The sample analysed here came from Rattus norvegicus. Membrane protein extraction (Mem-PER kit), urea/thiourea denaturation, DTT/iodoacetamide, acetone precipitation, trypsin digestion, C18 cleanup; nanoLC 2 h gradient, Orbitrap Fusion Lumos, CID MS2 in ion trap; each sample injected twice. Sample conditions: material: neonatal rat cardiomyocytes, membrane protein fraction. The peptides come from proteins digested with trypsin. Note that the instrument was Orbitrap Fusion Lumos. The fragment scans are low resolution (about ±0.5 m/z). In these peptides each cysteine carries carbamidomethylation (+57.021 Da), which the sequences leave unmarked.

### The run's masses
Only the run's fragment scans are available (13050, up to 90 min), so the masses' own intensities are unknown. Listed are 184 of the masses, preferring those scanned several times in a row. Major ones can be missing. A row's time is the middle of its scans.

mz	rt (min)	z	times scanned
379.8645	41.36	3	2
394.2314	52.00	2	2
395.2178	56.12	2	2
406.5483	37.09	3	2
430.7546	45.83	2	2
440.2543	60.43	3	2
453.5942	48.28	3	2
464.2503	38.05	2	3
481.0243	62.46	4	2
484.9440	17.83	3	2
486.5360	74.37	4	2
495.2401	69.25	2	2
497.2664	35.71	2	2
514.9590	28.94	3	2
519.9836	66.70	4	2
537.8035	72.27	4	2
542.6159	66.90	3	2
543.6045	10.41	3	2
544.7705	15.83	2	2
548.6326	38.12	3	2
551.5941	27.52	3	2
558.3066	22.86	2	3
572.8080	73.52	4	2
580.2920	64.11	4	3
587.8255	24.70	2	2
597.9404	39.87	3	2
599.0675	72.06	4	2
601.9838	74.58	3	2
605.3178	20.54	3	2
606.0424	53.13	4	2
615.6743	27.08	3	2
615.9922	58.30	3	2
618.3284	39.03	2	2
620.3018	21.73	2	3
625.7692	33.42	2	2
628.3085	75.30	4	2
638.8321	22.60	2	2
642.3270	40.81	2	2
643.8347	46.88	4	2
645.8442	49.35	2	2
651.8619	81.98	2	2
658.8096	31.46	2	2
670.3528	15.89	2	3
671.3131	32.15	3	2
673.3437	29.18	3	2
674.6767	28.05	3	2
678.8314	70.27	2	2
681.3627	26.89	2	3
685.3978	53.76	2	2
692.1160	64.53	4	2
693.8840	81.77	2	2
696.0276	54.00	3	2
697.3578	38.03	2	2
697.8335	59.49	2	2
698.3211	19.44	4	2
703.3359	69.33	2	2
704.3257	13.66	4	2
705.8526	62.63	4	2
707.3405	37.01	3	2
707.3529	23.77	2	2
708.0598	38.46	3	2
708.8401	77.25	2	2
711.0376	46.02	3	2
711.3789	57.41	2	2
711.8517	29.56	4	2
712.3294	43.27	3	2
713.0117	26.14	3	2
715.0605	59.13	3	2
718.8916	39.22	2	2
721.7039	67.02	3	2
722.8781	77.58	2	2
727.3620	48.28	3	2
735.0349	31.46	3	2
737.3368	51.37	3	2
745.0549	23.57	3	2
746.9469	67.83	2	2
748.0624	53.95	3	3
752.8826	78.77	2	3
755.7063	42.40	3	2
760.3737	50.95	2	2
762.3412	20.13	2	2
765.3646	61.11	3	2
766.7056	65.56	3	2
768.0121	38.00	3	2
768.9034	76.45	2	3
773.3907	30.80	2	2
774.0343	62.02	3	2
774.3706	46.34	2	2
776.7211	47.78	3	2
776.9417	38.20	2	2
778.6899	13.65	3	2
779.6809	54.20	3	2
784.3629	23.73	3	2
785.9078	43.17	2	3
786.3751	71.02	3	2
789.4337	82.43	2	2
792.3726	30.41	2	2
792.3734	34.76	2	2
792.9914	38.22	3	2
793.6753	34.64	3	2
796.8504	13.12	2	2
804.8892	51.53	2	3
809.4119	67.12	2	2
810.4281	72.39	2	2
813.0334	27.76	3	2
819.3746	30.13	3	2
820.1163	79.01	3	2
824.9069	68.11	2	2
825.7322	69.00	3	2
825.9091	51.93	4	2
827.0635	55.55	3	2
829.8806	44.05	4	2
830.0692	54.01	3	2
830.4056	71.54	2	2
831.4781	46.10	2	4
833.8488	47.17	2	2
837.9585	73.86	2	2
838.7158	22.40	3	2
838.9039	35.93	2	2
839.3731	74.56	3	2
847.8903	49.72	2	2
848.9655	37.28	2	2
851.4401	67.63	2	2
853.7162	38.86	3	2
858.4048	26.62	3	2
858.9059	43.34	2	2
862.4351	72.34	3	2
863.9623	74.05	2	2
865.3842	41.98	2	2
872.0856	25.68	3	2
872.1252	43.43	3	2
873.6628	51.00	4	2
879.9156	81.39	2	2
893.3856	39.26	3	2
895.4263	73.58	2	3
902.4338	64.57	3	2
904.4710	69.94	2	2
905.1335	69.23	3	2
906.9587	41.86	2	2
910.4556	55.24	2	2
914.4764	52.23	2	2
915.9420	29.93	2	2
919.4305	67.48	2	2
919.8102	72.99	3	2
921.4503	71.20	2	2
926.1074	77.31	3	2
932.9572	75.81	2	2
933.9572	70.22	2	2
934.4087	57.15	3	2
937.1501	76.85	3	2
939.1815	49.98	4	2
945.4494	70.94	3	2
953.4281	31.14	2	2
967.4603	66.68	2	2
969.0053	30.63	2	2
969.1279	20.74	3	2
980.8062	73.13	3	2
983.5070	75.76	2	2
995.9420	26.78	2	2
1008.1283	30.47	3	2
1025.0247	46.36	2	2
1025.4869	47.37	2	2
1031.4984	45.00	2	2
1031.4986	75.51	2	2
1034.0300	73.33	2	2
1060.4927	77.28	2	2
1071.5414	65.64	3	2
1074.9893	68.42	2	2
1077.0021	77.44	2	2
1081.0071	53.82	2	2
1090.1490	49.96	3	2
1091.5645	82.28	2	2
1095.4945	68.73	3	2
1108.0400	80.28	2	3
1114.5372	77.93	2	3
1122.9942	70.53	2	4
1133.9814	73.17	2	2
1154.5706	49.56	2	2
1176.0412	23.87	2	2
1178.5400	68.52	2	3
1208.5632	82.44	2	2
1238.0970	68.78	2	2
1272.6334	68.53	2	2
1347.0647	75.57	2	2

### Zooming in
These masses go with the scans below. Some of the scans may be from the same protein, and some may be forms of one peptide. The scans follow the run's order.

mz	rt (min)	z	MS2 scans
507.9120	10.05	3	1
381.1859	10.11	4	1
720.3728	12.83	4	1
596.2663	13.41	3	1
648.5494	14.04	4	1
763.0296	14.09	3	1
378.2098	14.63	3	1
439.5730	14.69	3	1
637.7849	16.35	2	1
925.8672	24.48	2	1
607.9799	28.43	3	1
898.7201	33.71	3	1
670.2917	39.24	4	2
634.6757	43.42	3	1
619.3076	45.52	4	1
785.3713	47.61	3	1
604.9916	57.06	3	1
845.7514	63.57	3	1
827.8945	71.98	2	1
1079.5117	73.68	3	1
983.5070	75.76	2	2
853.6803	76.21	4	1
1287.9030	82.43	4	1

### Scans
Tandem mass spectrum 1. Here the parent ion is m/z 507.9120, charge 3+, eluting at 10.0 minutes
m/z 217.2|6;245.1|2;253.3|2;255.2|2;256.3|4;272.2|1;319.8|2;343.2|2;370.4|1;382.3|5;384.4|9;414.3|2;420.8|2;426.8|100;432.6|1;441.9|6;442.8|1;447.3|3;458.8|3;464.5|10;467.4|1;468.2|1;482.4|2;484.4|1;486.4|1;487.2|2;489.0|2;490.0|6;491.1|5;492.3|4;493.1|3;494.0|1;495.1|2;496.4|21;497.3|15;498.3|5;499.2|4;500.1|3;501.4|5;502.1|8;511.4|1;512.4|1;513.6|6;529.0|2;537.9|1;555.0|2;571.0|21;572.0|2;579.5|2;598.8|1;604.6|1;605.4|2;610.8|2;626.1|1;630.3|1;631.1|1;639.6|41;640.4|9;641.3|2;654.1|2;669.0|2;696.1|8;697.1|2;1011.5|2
Plausible peptides:
1) MLHDNRDEPAAPR, confident, 99%
What each peak is: 256.3: y5++, 513.6: y9++, 571.0: y10++, 639.6: y11++, 426.8: y11+++, 696.1: y12++, 464.5: y12+++, 382.3: b3, 384.4: b6++, 441.9: b7++, 447.3: y8-H2O++, 217.2: a2, 502.1: parent-H2O+++

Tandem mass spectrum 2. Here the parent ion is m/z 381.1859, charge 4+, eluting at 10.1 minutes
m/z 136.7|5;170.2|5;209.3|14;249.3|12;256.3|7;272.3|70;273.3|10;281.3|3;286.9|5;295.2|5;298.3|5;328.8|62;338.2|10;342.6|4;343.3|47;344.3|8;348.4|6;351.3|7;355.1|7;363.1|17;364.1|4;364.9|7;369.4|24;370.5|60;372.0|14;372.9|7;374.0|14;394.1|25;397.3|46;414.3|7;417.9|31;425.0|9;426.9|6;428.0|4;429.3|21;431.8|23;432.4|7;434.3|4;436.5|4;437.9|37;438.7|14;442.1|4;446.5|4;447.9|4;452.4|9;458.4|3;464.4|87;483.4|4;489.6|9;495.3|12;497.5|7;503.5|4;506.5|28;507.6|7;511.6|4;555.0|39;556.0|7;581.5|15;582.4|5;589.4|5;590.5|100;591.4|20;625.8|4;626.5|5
Plausible peptides:
1) MLHDNRDEPAAPR, confident, 99%
What each peak is: 272.3: y2, 343.3: y3, 414.3: y4, 464.4: y12+++, 249.3: b4++, 506.5: b8++, 555.0: b9++, 370.5: b9+++, 590.5: b10++, 394.1: b10+++, 417.9: b11+++, 369.4: y7-H2O++, 581.5: b10-H2O++

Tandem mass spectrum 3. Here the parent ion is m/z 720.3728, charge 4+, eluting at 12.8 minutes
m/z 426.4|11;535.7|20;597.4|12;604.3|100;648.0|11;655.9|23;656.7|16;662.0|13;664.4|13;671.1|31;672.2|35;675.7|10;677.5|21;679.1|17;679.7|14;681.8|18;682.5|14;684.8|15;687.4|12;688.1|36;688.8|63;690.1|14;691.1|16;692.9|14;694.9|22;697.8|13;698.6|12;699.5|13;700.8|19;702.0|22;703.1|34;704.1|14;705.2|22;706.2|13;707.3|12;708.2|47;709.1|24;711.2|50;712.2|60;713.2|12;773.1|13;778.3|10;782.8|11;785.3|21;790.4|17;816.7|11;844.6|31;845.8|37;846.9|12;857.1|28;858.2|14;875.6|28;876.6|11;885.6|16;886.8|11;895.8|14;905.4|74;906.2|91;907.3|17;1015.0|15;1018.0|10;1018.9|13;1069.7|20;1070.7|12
Plausible peptides: no peptide assigned

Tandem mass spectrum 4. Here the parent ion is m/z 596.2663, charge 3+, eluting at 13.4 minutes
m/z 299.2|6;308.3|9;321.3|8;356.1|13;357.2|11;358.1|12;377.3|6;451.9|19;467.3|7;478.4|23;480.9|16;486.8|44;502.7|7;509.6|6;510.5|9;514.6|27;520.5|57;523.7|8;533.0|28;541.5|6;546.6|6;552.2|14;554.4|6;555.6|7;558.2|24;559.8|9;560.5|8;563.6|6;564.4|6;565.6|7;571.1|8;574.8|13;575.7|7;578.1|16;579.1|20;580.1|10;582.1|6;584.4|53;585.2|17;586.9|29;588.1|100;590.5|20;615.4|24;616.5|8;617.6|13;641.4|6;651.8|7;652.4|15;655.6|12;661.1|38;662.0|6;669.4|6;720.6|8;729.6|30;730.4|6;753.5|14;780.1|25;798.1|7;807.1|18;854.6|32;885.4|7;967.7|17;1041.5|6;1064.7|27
Plausible peptides:
1) DLTHSDSESSLHTSDR, confident, 99%
What each peak is: 377.3: y3, 478.4: y4, 615.4: y5, 308.3: y5++, 451.9: y8++, 559.8: y10++, 617.6: y11++, 661.1: y12++, 729.6: y13++, 780.1: y14++, 520.5: y14+++, 558.2: y15+++, 467.3: b4, 554.4: b5, 669.4: b6, 586.9: b11++, 655.6: b12++, 807.1: b15++, 486.8: b9++ or y13+++, 590.5: parent-H2O+++, 616.5: y5 M+1

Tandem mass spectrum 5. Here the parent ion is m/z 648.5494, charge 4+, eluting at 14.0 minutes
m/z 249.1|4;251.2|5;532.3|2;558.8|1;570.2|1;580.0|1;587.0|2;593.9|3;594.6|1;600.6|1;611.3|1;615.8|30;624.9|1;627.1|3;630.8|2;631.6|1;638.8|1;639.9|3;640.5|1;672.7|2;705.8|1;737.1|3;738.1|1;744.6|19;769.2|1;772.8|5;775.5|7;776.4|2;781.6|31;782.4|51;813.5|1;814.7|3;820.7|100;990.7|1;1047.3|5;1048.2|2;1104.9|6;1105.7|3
Plausible peptides:
1) LHPESKDDKHGGYENAVHSGALDD, probable, 90%
What each peak is: 249.1: y2, 251.2: b2

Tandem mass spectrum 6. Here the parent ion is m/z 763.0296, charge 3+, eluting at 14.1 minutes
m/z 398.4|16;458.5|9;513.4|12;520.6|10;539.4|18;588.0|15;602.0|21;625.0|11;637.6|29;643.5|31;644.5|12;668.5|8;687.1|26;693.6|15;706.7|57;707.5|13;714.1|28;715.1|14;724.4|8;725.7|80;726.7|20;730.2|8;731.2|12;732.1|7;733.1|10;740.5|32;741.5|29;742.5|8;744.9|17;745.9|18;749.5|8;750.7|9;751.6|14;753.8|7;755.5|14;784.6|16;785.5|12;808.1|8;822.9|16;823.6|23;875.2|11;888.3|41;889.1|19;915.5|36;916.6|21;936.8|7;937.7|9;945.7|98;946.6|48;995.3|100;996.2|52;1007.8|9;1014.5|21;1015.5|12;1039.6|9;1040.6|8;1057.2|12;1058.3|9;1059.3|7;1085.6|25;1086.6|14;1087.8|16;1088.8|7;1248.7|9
Plausible peptides:
1) IGKVDCTQHYAVCSEHQVR, confident, 99%
What each peak is: 539.4: y4, 668.5: y5, 755.5: y6, 915.5: y7, 1014.5: y8, 1085.6: y9, 1248.7: y10, 625.0: y10++, 693.6: y11++, 808.1: y13++, 888.3: y14++, 945.7: y15++, 995.3: y16++, 706.7: y17+++, 1087.8: y18++, 725.7: y18+++, 398.4: b4, 513.4: b5, 1039.6: b9, 520.6: b9++, 602.0: b10++, 637.6: b11++, 687.1: b12++, 875.2: b15++, 1007.8: b17++, 1057.2: b18++, 458.5: y7++ or b12+++, 916.6: y7 M+1, 1015.5: y8 M+1, 1086.6: y9 M+1

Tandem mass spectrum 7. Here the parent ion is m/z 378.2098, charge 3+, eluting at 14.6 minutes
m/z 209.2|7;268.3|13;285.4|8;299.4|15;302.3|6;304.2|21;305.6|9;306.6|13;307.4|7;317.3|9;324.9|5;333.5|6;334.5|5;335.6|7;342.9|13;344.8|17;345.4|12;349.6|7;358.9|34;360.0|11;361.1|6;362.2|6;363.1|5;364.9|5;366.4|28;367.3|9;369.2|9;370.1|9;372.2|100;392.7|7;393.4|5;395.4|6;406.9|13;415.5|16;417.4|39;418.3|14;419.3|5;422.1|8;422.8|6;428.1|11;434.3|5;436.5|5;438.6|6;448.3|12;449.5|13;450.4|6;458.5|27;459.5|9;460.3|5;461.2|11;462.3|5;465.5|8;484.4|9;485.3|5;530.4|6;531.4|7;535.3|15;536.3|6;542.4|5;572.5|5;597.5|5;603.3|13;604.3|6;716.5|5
Plausible peptides:
1) KVCTNIIER, probable, 90%
What each peak is: 304.2: y2, 417.4: y3, 530.4: y4, 603.3: b5, 716.5: b6, 358.9: b6++, 415.5: b7++, 372.2: parent-H2O+++, 418.3: y3 M+1, 604.3: b5 M+1

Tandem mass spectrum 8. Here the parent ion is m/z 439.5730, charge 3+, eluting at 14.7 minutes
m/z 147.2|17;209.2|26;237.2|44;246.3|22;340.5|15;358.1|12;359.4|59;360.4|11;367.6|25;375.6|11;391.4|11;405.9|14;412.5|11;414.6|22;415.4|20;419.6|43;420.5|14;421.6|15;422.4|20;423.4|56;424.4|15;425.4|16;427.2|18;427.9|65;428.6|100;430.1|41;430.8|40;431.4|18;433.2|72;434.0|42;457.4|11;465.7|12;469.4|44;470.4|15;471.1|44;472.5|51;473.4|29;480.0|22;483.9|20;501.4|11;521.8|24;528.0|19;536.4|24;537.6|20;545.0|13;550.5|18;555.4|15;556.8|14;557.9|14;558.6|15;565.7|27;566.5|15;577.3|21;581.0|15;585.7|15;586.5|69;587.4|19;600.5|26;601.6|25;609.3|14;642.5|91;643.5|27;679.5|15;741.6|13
Plausible peptides:
1) TKEEDNQLIVK, confident, 99%
What each peak is: 147.2: y1, 246.3: y2, 472.5: y4, 600.5: y5, 358.1: y6++, 423.4: b7++, 536.4: b9++, 359.4: y3 or b3, 480.0: b8++ or y8++

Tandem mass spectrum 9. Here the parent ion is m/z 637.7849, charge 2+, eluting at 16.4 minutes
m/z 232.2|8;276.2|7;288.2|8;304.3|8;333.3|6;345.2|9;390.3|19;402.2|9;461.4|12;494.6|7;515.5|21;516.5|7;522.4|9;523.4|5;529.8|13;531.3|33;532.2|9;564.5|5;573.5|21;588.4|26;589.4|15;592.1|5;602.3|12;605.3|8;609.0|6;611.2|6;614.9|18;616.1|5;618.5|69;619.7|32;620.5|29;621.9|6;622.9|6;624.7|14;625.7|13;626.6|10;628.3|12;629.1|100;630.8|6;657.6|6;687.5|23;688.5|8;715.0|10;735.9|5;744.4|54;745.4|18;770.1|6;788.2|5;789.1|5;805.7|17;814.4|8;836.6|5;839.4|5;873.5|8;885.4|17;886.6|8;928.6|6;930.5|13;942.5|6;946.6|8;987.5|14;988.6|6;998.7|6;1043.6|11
Plausible peptides:
1) (ac)-SSAGGEGPEAGTGR, confident, 99%
What each peak is: 232.2: y2, 333.3: y3, 390.3: y4, 461.4: y5, 687.5: y7, 744.4: y8, 873.5: y9, 930.5: y10, 987.5: y11, 529.8: y12++, 573.5: y13++, 288.2: b3, 345.2: b4, 402.2: b5, 531.3: b6, 588.4: b7, 814.4: b9, 885.4: b10, 942.5: b11, 1043.6: b12, 629.1: parent-H2O++, 532.2: b6 M+1, 688.5: y7 M+1, 745.4: y8 M+1, 886.6: b10 M+1, 988.6: y11 M+1

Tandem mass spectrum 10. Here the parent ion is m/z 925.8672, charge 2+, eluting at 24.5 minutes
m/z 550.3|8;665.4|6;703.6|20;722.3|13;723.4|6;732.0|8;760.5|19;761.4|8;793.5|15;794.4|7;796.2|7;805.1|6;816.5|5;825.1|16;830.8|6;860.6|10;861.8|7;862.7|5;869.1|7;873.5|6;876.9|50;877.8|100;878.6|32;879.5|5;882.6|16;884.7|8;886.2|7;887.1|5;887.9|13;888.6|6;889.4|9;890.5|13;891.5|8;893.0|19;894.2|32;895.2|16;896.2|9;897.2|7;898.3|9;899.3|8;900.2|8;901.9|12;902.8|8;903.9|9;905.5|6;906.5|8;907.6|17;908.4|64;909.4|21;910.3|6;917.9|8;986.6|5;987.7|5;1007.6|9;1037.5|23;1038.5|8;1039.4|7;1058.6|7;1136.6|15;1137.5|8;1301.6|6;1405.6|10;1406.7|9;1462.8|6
Plausible peptides:
1) MAEGGPGDVEDAGDCSGAR, confident, 99%
What each peak is: 550.3: y5, 665.4: y6, 722.3: y7, 793.5: y8, 908.4: y9, 1037.5: y10, 1136.6: y11, 1405.6: y14, 703.6: y14++, 1462.8: y15, 732.0: y15++, 760.5: y16++, 825.1: y17++, 860.6: y18++, 1058.6: b11, 1301.6: b14, 890.5: y9-H2O, 723.4: y7 M+1, 794.4: y8 M+1, 909.4: y9 M+1, 1038.5: y10 M+1, 1137.5: y11 M+1, 1406.7: y14 M+1

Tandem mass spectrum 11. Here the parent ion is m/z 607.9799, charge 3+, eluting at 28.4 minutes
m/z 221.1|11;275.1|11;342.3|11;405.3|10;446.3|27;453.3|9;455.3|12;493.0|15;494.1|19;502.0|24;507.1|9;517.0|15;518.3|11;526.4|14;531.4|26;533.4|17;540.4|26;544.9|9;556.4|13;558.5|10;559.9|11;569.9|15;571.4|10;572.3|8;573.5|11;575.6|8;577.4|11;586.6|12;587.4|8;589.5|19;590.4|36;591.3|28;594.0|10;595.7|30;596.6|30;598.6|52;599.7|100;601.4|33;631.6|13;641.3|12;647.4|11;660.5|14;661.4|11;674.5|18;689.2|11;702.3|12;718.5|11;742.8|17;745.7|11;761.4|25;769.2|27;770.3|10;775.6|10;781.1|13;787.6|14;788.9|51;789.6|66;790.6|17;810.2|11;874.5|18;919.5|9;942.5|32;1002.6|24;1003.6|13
Plausible peptides:
1) NMSIDKKTEEIVTEGK, probable, 90%
What each peak is: 533.4: y5, 775.6: y7, 631.6: y11++, 788.9: y14++, 446.3: b4, 810.2: b14++, 689.2: b6 or y12++, 745.7: y13++ or b13++

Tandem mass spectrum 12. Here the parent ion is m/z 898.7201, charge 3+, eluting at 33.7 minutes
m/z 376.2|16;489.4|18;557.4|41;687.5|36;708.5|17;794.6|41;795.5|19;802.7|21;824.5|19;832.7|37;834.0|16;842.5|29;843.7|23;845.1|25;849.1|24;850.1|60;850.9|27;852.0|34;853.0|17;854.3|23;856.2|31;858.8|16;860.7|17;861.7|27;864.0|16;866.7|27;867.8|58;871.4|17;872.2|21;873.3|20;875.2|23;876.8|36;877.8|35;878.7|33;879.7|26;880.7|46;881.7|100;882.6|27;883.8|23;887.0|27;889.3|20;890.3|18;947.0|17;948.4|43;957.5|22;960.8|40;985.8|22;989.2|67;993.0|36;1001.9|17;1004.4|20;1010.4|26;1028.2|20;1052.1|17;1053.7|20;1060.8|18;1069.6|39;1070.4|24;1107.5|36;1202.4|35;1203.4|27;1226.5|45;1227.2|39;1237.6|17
Plausible peptides:
1) YKDSAQKDDM(ox)IFEDCGSMPSEPK, probable, 90%
What each peak is: 557.4: y5, 832.7: y8, 1107.5: y10, 1202.4: y21++, 794.6: b13++, 852.0: b14++, 960.8: b16++, 1004.4: b17++, 1069.6: b18++, 850.1: b22+++

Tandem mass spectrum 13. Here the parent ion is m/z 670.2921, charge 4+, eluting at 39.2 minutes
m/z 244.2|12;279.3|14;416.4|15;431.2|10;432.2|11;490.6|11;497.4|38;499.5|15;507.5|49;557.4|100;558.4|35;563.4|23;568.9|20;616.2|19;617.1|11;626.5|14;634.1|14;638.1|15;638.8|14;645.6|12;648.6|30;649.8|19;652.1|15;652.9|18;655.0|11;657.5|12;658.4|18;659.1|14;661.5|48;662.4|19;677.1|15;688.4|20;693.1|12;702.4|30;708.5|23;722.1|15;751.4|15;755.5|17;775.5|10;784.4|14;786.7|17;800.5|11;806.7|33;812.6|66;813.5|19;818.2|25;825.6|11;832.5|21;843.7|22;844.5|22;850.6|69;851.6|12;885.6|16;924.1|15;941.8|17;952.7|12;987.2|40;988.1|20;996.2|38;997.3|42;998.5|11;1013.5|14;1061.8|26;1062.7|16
Relative to scan 12, the neutral mass is about 16.00 Da lighter. The peaks in common include that scan's y5 and y8. Moved by the same mass, divided by the ion's charge: that scan's b13++ to 786.7, b16++ to 952.7, b17++ to 996.2, b18++ to 1061.8.
Plausible peptides:
1) YKDSAQKDDMIFEDCGSMPSEPK, confident, 99%
What each peak is: 244.2: y2, 557.4: y5, 688.4: y6, 775.5: y7, 832.5: y8, 648.6: b11++, 722.1: b12++, 786.7: b13++, 924.1: b15++, 952.7: b16++, 996.2: b17++, 1061.8: b18++, 812.6: b21+++, 987.2: b17-H2O++, 558.4: y5 M+1

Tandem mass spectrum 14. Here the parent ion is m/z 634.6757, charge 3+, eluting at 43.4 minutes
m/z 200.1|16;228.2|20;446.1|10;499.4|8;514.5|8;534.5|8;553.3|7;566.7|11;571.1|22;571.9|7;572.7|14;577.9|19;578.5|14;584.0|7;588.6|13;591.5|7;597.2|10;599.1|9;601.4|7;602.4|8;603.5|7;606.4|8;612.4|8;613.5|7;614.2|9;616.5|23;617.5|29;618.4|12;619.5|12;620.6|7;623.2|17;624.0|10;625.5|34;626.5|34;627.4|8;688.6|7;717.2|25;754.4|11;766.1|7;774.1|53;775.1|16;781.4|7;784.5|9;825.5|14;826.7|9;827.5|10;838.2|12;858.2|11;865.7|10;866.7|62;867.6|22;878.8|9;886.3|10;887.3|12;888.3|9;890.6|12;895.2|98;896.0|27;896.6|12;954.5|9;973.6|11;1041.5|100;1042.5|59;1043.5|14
Plausible peptides:
1) LGGQNYELHPEKYILK, confident, 99%
What each peak is: 890.6: y7, 514.5: y8++, 571.1: y9++, 717.2: y11++, 774.1: y12++, 838.2: y13++, 866.7: y14++, 895.2: y15++, 597.2: y15+++, 228.2: b3, 878.8: b15++, 626.5: y10-H2O++, 200.1: a3

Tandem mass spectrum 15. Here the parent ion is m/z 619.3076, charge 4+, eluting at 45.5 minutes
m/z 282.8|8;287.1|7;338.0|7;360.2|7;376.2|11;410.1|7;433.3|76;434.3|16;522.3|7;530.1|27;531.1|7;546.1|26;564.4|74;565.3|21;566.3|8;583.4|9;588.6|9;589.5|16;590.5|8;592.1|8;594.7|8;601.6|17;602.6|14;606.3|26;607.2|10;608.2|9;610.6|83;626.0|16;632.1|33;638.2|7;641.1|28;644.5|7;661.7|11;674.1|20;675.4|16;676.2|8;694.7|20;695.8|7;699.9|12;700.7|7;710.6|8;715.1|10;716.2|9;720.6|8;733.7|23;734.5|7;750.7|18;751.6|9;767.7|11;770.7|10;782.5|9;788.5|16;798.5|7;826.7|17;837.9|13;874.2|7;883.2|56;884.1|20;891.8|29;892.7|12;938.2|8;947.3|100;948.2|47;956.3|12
Plausible peptides:
1) EFTDSQLQEGKHVIGLQMGSNR, confident, 99%
What each peak is: 376.2: y3, 433.3: y4, 564.4: y5, 282.8: y5++, 606.3: y11++, 733.7: y20+++, 750.7: b13++, 956.3: b17++, 360.2: b3-H2O, 434.3: y4 M+1, 565.3: y5 M+1

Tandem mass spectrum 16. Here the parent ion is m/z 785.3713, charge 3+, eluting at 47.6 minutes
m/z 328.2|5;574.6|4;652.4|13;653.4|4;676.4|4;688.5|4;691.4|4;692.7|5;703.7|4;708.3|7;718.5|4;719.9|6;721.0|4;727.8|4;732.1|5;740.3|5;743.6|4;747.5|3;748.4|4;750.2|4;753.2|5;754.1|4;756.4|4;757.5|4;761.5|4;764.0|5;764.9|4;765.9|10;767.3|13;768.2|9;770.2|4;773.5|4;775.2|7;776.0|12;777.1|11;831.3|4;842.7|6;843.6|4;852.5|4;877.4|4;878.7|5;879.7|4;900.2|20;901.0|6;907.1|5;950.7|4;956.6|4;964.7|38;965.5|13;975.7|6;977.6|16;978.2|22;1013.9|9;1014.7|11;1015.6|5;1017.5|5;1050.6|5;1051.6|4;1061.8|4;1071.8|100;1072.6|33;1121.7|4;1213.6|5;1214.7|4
Plausible peptides:
1) LVDVEDMNYQAAKGEGEVCVK, confident, 99%
What each peak is: 691.4: y6, 877.4: y8, 719.9: y13++, 900.2: y16++, 964.7: y17++, 1013.9: y18++, 1071.8: y19++, 328.2: b3

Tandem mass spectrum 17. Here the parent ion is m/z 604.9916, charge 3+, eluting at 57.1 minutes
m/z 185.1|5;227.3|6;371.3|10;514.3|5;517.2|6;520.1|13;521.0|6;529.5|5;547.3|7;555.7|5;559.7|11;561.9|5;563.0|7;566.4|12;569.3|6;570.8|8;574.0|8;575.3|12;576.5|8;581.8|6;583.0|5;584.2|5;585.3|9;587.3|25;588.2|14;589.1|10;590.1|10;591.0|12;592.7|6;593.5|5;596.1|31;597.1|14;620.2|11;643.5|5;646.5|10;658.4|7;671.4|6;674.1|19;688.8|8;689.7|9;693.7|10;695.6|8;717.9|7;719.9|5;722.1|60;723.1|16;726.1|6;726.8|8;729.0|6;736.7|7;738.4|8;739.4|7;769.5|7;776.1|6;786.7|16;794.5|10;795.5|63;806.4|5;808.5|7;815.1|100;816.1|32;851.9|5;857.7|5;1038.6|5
Plausible peptides:
1) ALGEPITLFGEGPAERR, likely, 75%
What each peak is: 566.4: y10++, 722.1: y13++, 786.7: y14++, 815.1: y15++, 185.1: b2, 371.3: b4, 795.5: b8, 514.3: y4-NH3

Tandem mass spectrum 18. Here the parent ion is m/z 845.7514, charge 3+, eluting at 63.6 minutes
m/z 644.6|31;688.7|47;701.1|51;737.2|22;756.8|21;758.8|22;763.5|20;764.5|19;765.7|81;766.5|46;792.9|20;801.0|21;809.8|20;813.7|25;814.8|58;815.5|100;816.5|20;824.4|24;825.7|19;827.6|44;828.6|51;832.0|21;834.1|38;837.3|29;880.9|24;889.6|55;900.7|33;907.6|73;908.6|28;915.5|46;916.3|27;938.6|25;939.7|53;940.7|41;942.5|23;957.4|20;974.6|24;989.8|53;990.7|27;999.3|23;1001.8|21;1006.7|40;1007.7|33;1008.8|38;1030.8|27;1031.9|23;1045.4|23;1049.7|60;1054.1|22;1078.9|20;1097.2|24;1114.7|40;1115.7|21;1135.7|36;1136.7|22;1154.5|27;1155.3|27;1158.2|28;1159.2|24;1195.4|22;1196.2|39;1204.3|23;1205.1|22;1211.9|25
Plausible peptides:
1) KAYWQVHMDQLEVGSELTLCK, confident, 99%
What each peak is: 763.5: y6, 907.6: y8, 1006.7: y9, 1135.7: y10, 880.9: y15++, 1204.3: y20++, 644.6: b10++, 701.1: b11++, 765.7: b12++, 814.8: b13++, 1195.4: b20++ or y20-H2O++, 908.6: y8 M+1, 1136.7: y10 M+1

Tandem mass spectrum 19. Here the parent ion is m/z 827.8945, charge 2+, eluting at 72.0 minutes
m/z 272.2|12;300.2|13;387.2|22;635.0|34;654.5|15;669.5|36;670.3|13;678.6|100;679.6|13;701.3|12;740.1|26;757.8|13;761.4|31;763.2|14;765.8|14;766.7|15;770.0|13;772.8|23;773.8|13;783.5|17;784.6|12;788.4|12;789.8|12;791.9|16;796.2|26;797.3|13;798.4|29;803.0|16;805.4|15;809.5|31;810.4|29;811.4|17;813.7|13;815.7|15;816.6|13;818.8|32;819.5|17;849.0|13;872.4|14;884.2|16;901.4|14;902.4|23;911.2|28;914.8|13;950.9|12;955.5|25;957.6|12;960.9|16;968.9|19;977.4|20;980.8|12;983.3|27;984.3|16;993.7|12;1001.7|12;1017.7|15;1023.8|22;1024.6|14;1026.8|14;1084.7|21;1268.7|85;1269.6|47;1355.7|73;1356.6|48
Plausible peptides:
1) WLSPSEATECFLSK, confident, 99%
What each peak is: 654.5: y5, 783.5: y6, 955.5: y8, 1268.7: y11, 635.0: y11++, 1355.7: y12, 678.6: y12++, 300.2: b2, 387.2: b3, 872.4: b8, 669.5: y12-H2O++, 272.2: a2, 818.8: parent-H2O++, 1269.6: y11 M+1, 1356.6: y12 M+1

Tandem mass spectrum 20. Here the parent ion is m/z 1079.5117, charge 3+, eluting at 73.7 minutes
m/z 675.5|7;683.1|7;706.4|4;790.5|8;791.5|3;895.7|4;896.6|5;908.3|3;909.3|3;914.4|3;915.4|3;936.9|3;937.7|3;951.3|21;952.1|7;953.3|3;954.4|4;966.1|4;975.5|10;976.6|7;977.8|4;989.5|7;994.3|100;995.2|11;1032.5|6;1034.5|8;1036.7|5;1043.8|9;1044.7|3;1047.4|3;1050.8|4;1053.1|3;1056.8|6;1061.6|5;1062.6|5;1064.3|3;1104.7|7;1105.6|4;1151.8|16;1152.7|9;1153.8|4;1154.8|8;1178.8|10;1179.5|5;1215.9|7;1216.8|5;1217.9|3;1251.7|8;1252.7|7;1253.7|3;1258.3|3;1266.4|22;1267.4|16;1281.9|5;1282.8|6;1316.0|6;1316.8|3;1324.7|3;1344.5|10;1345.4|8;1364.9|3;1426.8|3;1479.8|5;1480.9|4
Plausible peptides:
1) AAEDYGVTKTDMFQTVDLFEGKDMAAVQR, confident, 99%
What each peak is: 675.5: y6, 790.5: y7, 975.5: y9, 1104.7: y10, 1251.7: y11, 1364.9: y12, 1479.8: y13, 1043.8: y18++, 1151.8: y20++, 1266.4: y22++, 1344.5: y24++, 706.4: b7, 1036.7: b10, 1282.8: b12, 791.5: y7 M+1, 976.6: y9 M+1, 1105.6: y10 M+1, 1252.7: y11 M+1, 1480.9: y13 M+1

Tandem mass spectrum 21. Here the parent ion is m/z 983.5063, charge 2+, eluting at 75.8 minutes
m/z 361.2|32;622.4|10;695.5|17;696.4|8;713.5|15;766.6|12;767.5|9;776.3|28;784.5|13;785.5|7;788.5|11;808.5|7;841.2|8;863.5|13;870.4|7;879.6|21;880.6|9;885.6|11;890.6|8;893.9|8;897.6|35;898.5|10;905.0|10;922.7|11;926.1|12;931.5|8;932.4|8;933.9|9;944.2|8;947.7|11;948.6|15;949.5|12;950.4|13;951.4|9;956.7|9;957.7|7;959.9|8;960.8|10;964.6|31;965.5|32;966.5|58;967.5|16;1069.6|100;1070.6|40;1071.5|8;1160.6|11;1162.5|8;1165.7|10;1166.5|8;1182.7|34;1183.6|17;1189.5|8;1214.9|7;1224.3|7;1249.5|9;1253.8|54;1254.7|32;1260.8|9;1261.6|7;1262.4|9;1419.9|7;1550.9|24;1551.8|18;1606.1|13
Plausible peptides:
1) ASQEPSIALSPPAGLADWR, confident, 99%
What each peak is: 361.2: y2, 788.5: y7, 885.6: y8, 1069.6: y10, 1182.7: y11, 1253.8: y12, 1550.9: y15, 776.3: y15++, 713.5: b7, 784.5: b8, 897.6: b9, 1419.9: b15, 1165.7: y11-NH3, 695.5: b7-H2O, 766.6: b8-H2O, 879.6: b9-H2O, 966.5: b10-H2O, 785.5: b8 M+1, 880.6: b9-H2O M+1, 898.5: b9 M+1, 967.5: b10-H2O M+1, 1070.6: y10 M+1, 1166.5: y11-NH3 M+1, 1183.6: y11 M+1, 1254.7: y12 M+1, 1551.8: y15 M+1

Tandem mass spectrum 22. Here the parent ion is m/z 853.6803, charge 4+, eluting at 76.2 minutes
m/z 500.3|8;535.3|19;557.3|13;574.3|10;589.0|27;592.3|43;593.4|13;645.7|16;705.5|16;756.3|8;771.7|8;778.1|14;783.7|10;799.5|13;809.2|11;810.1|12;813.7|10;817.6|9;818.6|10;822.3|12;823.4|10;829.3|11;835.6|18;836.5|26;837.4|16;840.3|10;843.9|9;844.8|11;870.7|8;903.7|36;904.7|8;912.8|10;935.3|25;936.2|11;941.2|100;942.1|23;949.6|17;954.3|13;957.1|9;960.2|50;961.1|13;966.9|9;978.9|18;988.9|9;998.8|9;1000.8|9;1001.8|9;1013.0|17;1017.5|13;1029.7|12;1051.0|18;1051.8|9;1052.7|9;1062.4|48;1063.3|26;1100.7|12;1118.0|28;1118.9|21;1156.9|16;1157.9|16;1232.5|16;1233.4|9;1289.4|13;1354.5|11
Plausible peptides:
1) LVEKNIFSFYLNRDPTGQPGGELMLGGTDSR, probable, 90%
What each peak is: 535.3: y5, 592.3: y6, 705.5: y7, 836.5: y8, 949.6: y9, 1029.7: y20++, 870.7: b14++, 1062.4: b18++, 1354.5: b24++, 941.2: b25+++, 960.2: b26+++, 574.3: y6-H2O, 593.4: y6 M+1, 837.4: y8 M+1

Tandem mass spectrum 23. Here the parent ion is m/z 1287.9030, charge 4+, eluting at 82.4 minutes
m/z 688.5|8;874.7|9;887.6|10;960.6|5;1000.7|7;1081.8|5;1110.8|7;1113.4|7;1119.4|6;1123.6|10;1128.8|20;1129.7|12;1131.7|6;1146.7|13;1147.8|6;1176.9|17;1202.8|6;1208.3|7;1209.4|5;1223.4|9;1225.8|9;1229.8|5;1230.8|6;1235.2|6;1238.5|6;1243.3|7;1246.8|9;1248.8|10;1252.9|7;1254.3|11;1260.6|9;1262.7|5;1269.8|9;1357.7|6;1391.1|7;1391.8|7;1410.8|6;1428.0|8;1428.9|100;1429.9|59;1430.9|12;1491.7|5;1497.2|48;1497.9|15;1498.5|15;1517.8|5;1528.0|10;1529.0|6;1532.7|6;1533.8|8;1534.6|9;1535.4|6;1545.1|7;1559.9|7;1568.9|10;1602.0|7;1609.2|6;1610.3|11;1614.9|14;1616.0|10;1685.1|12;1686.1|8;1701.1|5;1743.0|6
Plausible peptides: not identified

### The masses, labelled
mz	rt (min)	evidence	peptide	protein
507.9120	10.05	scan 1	MLHDNRDEPAAPR	Pdlim3
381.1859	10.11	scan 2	MLHDNRDEPAAPR	Pdlim3
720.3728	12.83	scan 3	unassigned	-
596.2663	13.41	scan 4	DLTHSDSESSLHTSDR	Stim1
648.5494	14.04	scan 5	LHPESKDDKHGGYENAVHSGALDD	Tcp1
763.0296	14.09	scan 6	IGKVDCTQHYAVCSEHQVR	Txndc5
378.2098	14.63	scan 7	KVCTNIIER	Myof
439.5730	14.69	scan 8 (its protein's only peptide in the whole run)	TKEEDNQLIVK	Cd82 (rests on one peptide)
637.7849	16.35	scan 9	(ac)-SSAGGEGPEAGTGR	Esyt2
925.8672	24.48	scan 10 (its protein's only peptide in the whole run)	MAEGGPGDVEDAGDCSGAR	Armcx3 (rests on one peptide)
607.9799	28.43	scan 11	NMSIDKKTEEIVTEGK	Nudt19
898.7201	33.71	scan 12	YKDSAQKDDM(ox)IFEDCGSMPSEPK	Atp1b1
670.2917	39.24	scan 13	YKDSAQKDDMIFEDCGSMPSEPK	Atp1b1
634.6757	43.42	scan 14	LGGQNYELHPEKYILK	Ctsd
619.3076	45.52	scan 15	EFTDSQLQEGKHVIGLQMGSNR	Tagln
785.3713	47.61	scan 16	LVDVEDMNYQAAKGEGEVCVK	Acsl1
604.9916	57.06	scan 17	ALGEPITLFGEGPAERR (uncertain)	Prpf4, if the peptide is right
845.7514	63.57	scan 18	KAYWQVHMDQLEVGSELTLCK	Ctsd
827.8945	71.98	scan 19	WLSPSEATECFLSK	Nudt19
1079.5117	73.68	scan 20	AAEDYGVTKTDMFQTVDLFEGKDMAAVQR	Tagln
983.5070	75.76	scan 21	ASQEPSIALSPPAGLADWR	Nudt19
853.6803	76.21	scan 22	LVEKNIFSFYLNRDPTGQPGGELMLGGTDSR	Ctsd
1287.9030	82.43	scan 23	unassigned	-

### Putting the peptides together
- Scans 11, 19 and 21: 3 peptides of Acyl-coenzyme A diphosphatase NUDT19 (Nudt19, Q6AYD9). These scans cover residues 130-148, 218-231 and 301-316 of its 357 residues.
- Scans 14, 18 and 22: 3 peptides of Cathepsin D (Ctsd, P24268). These scans cover residues 218-248, 262-282 and 337-352 of its 407 residues.
- Scans 15 and 20: 2 peptides of Transgelin (Tagln, P31232). These scans cover residues 100-128 and 162-183 of its 201 residues.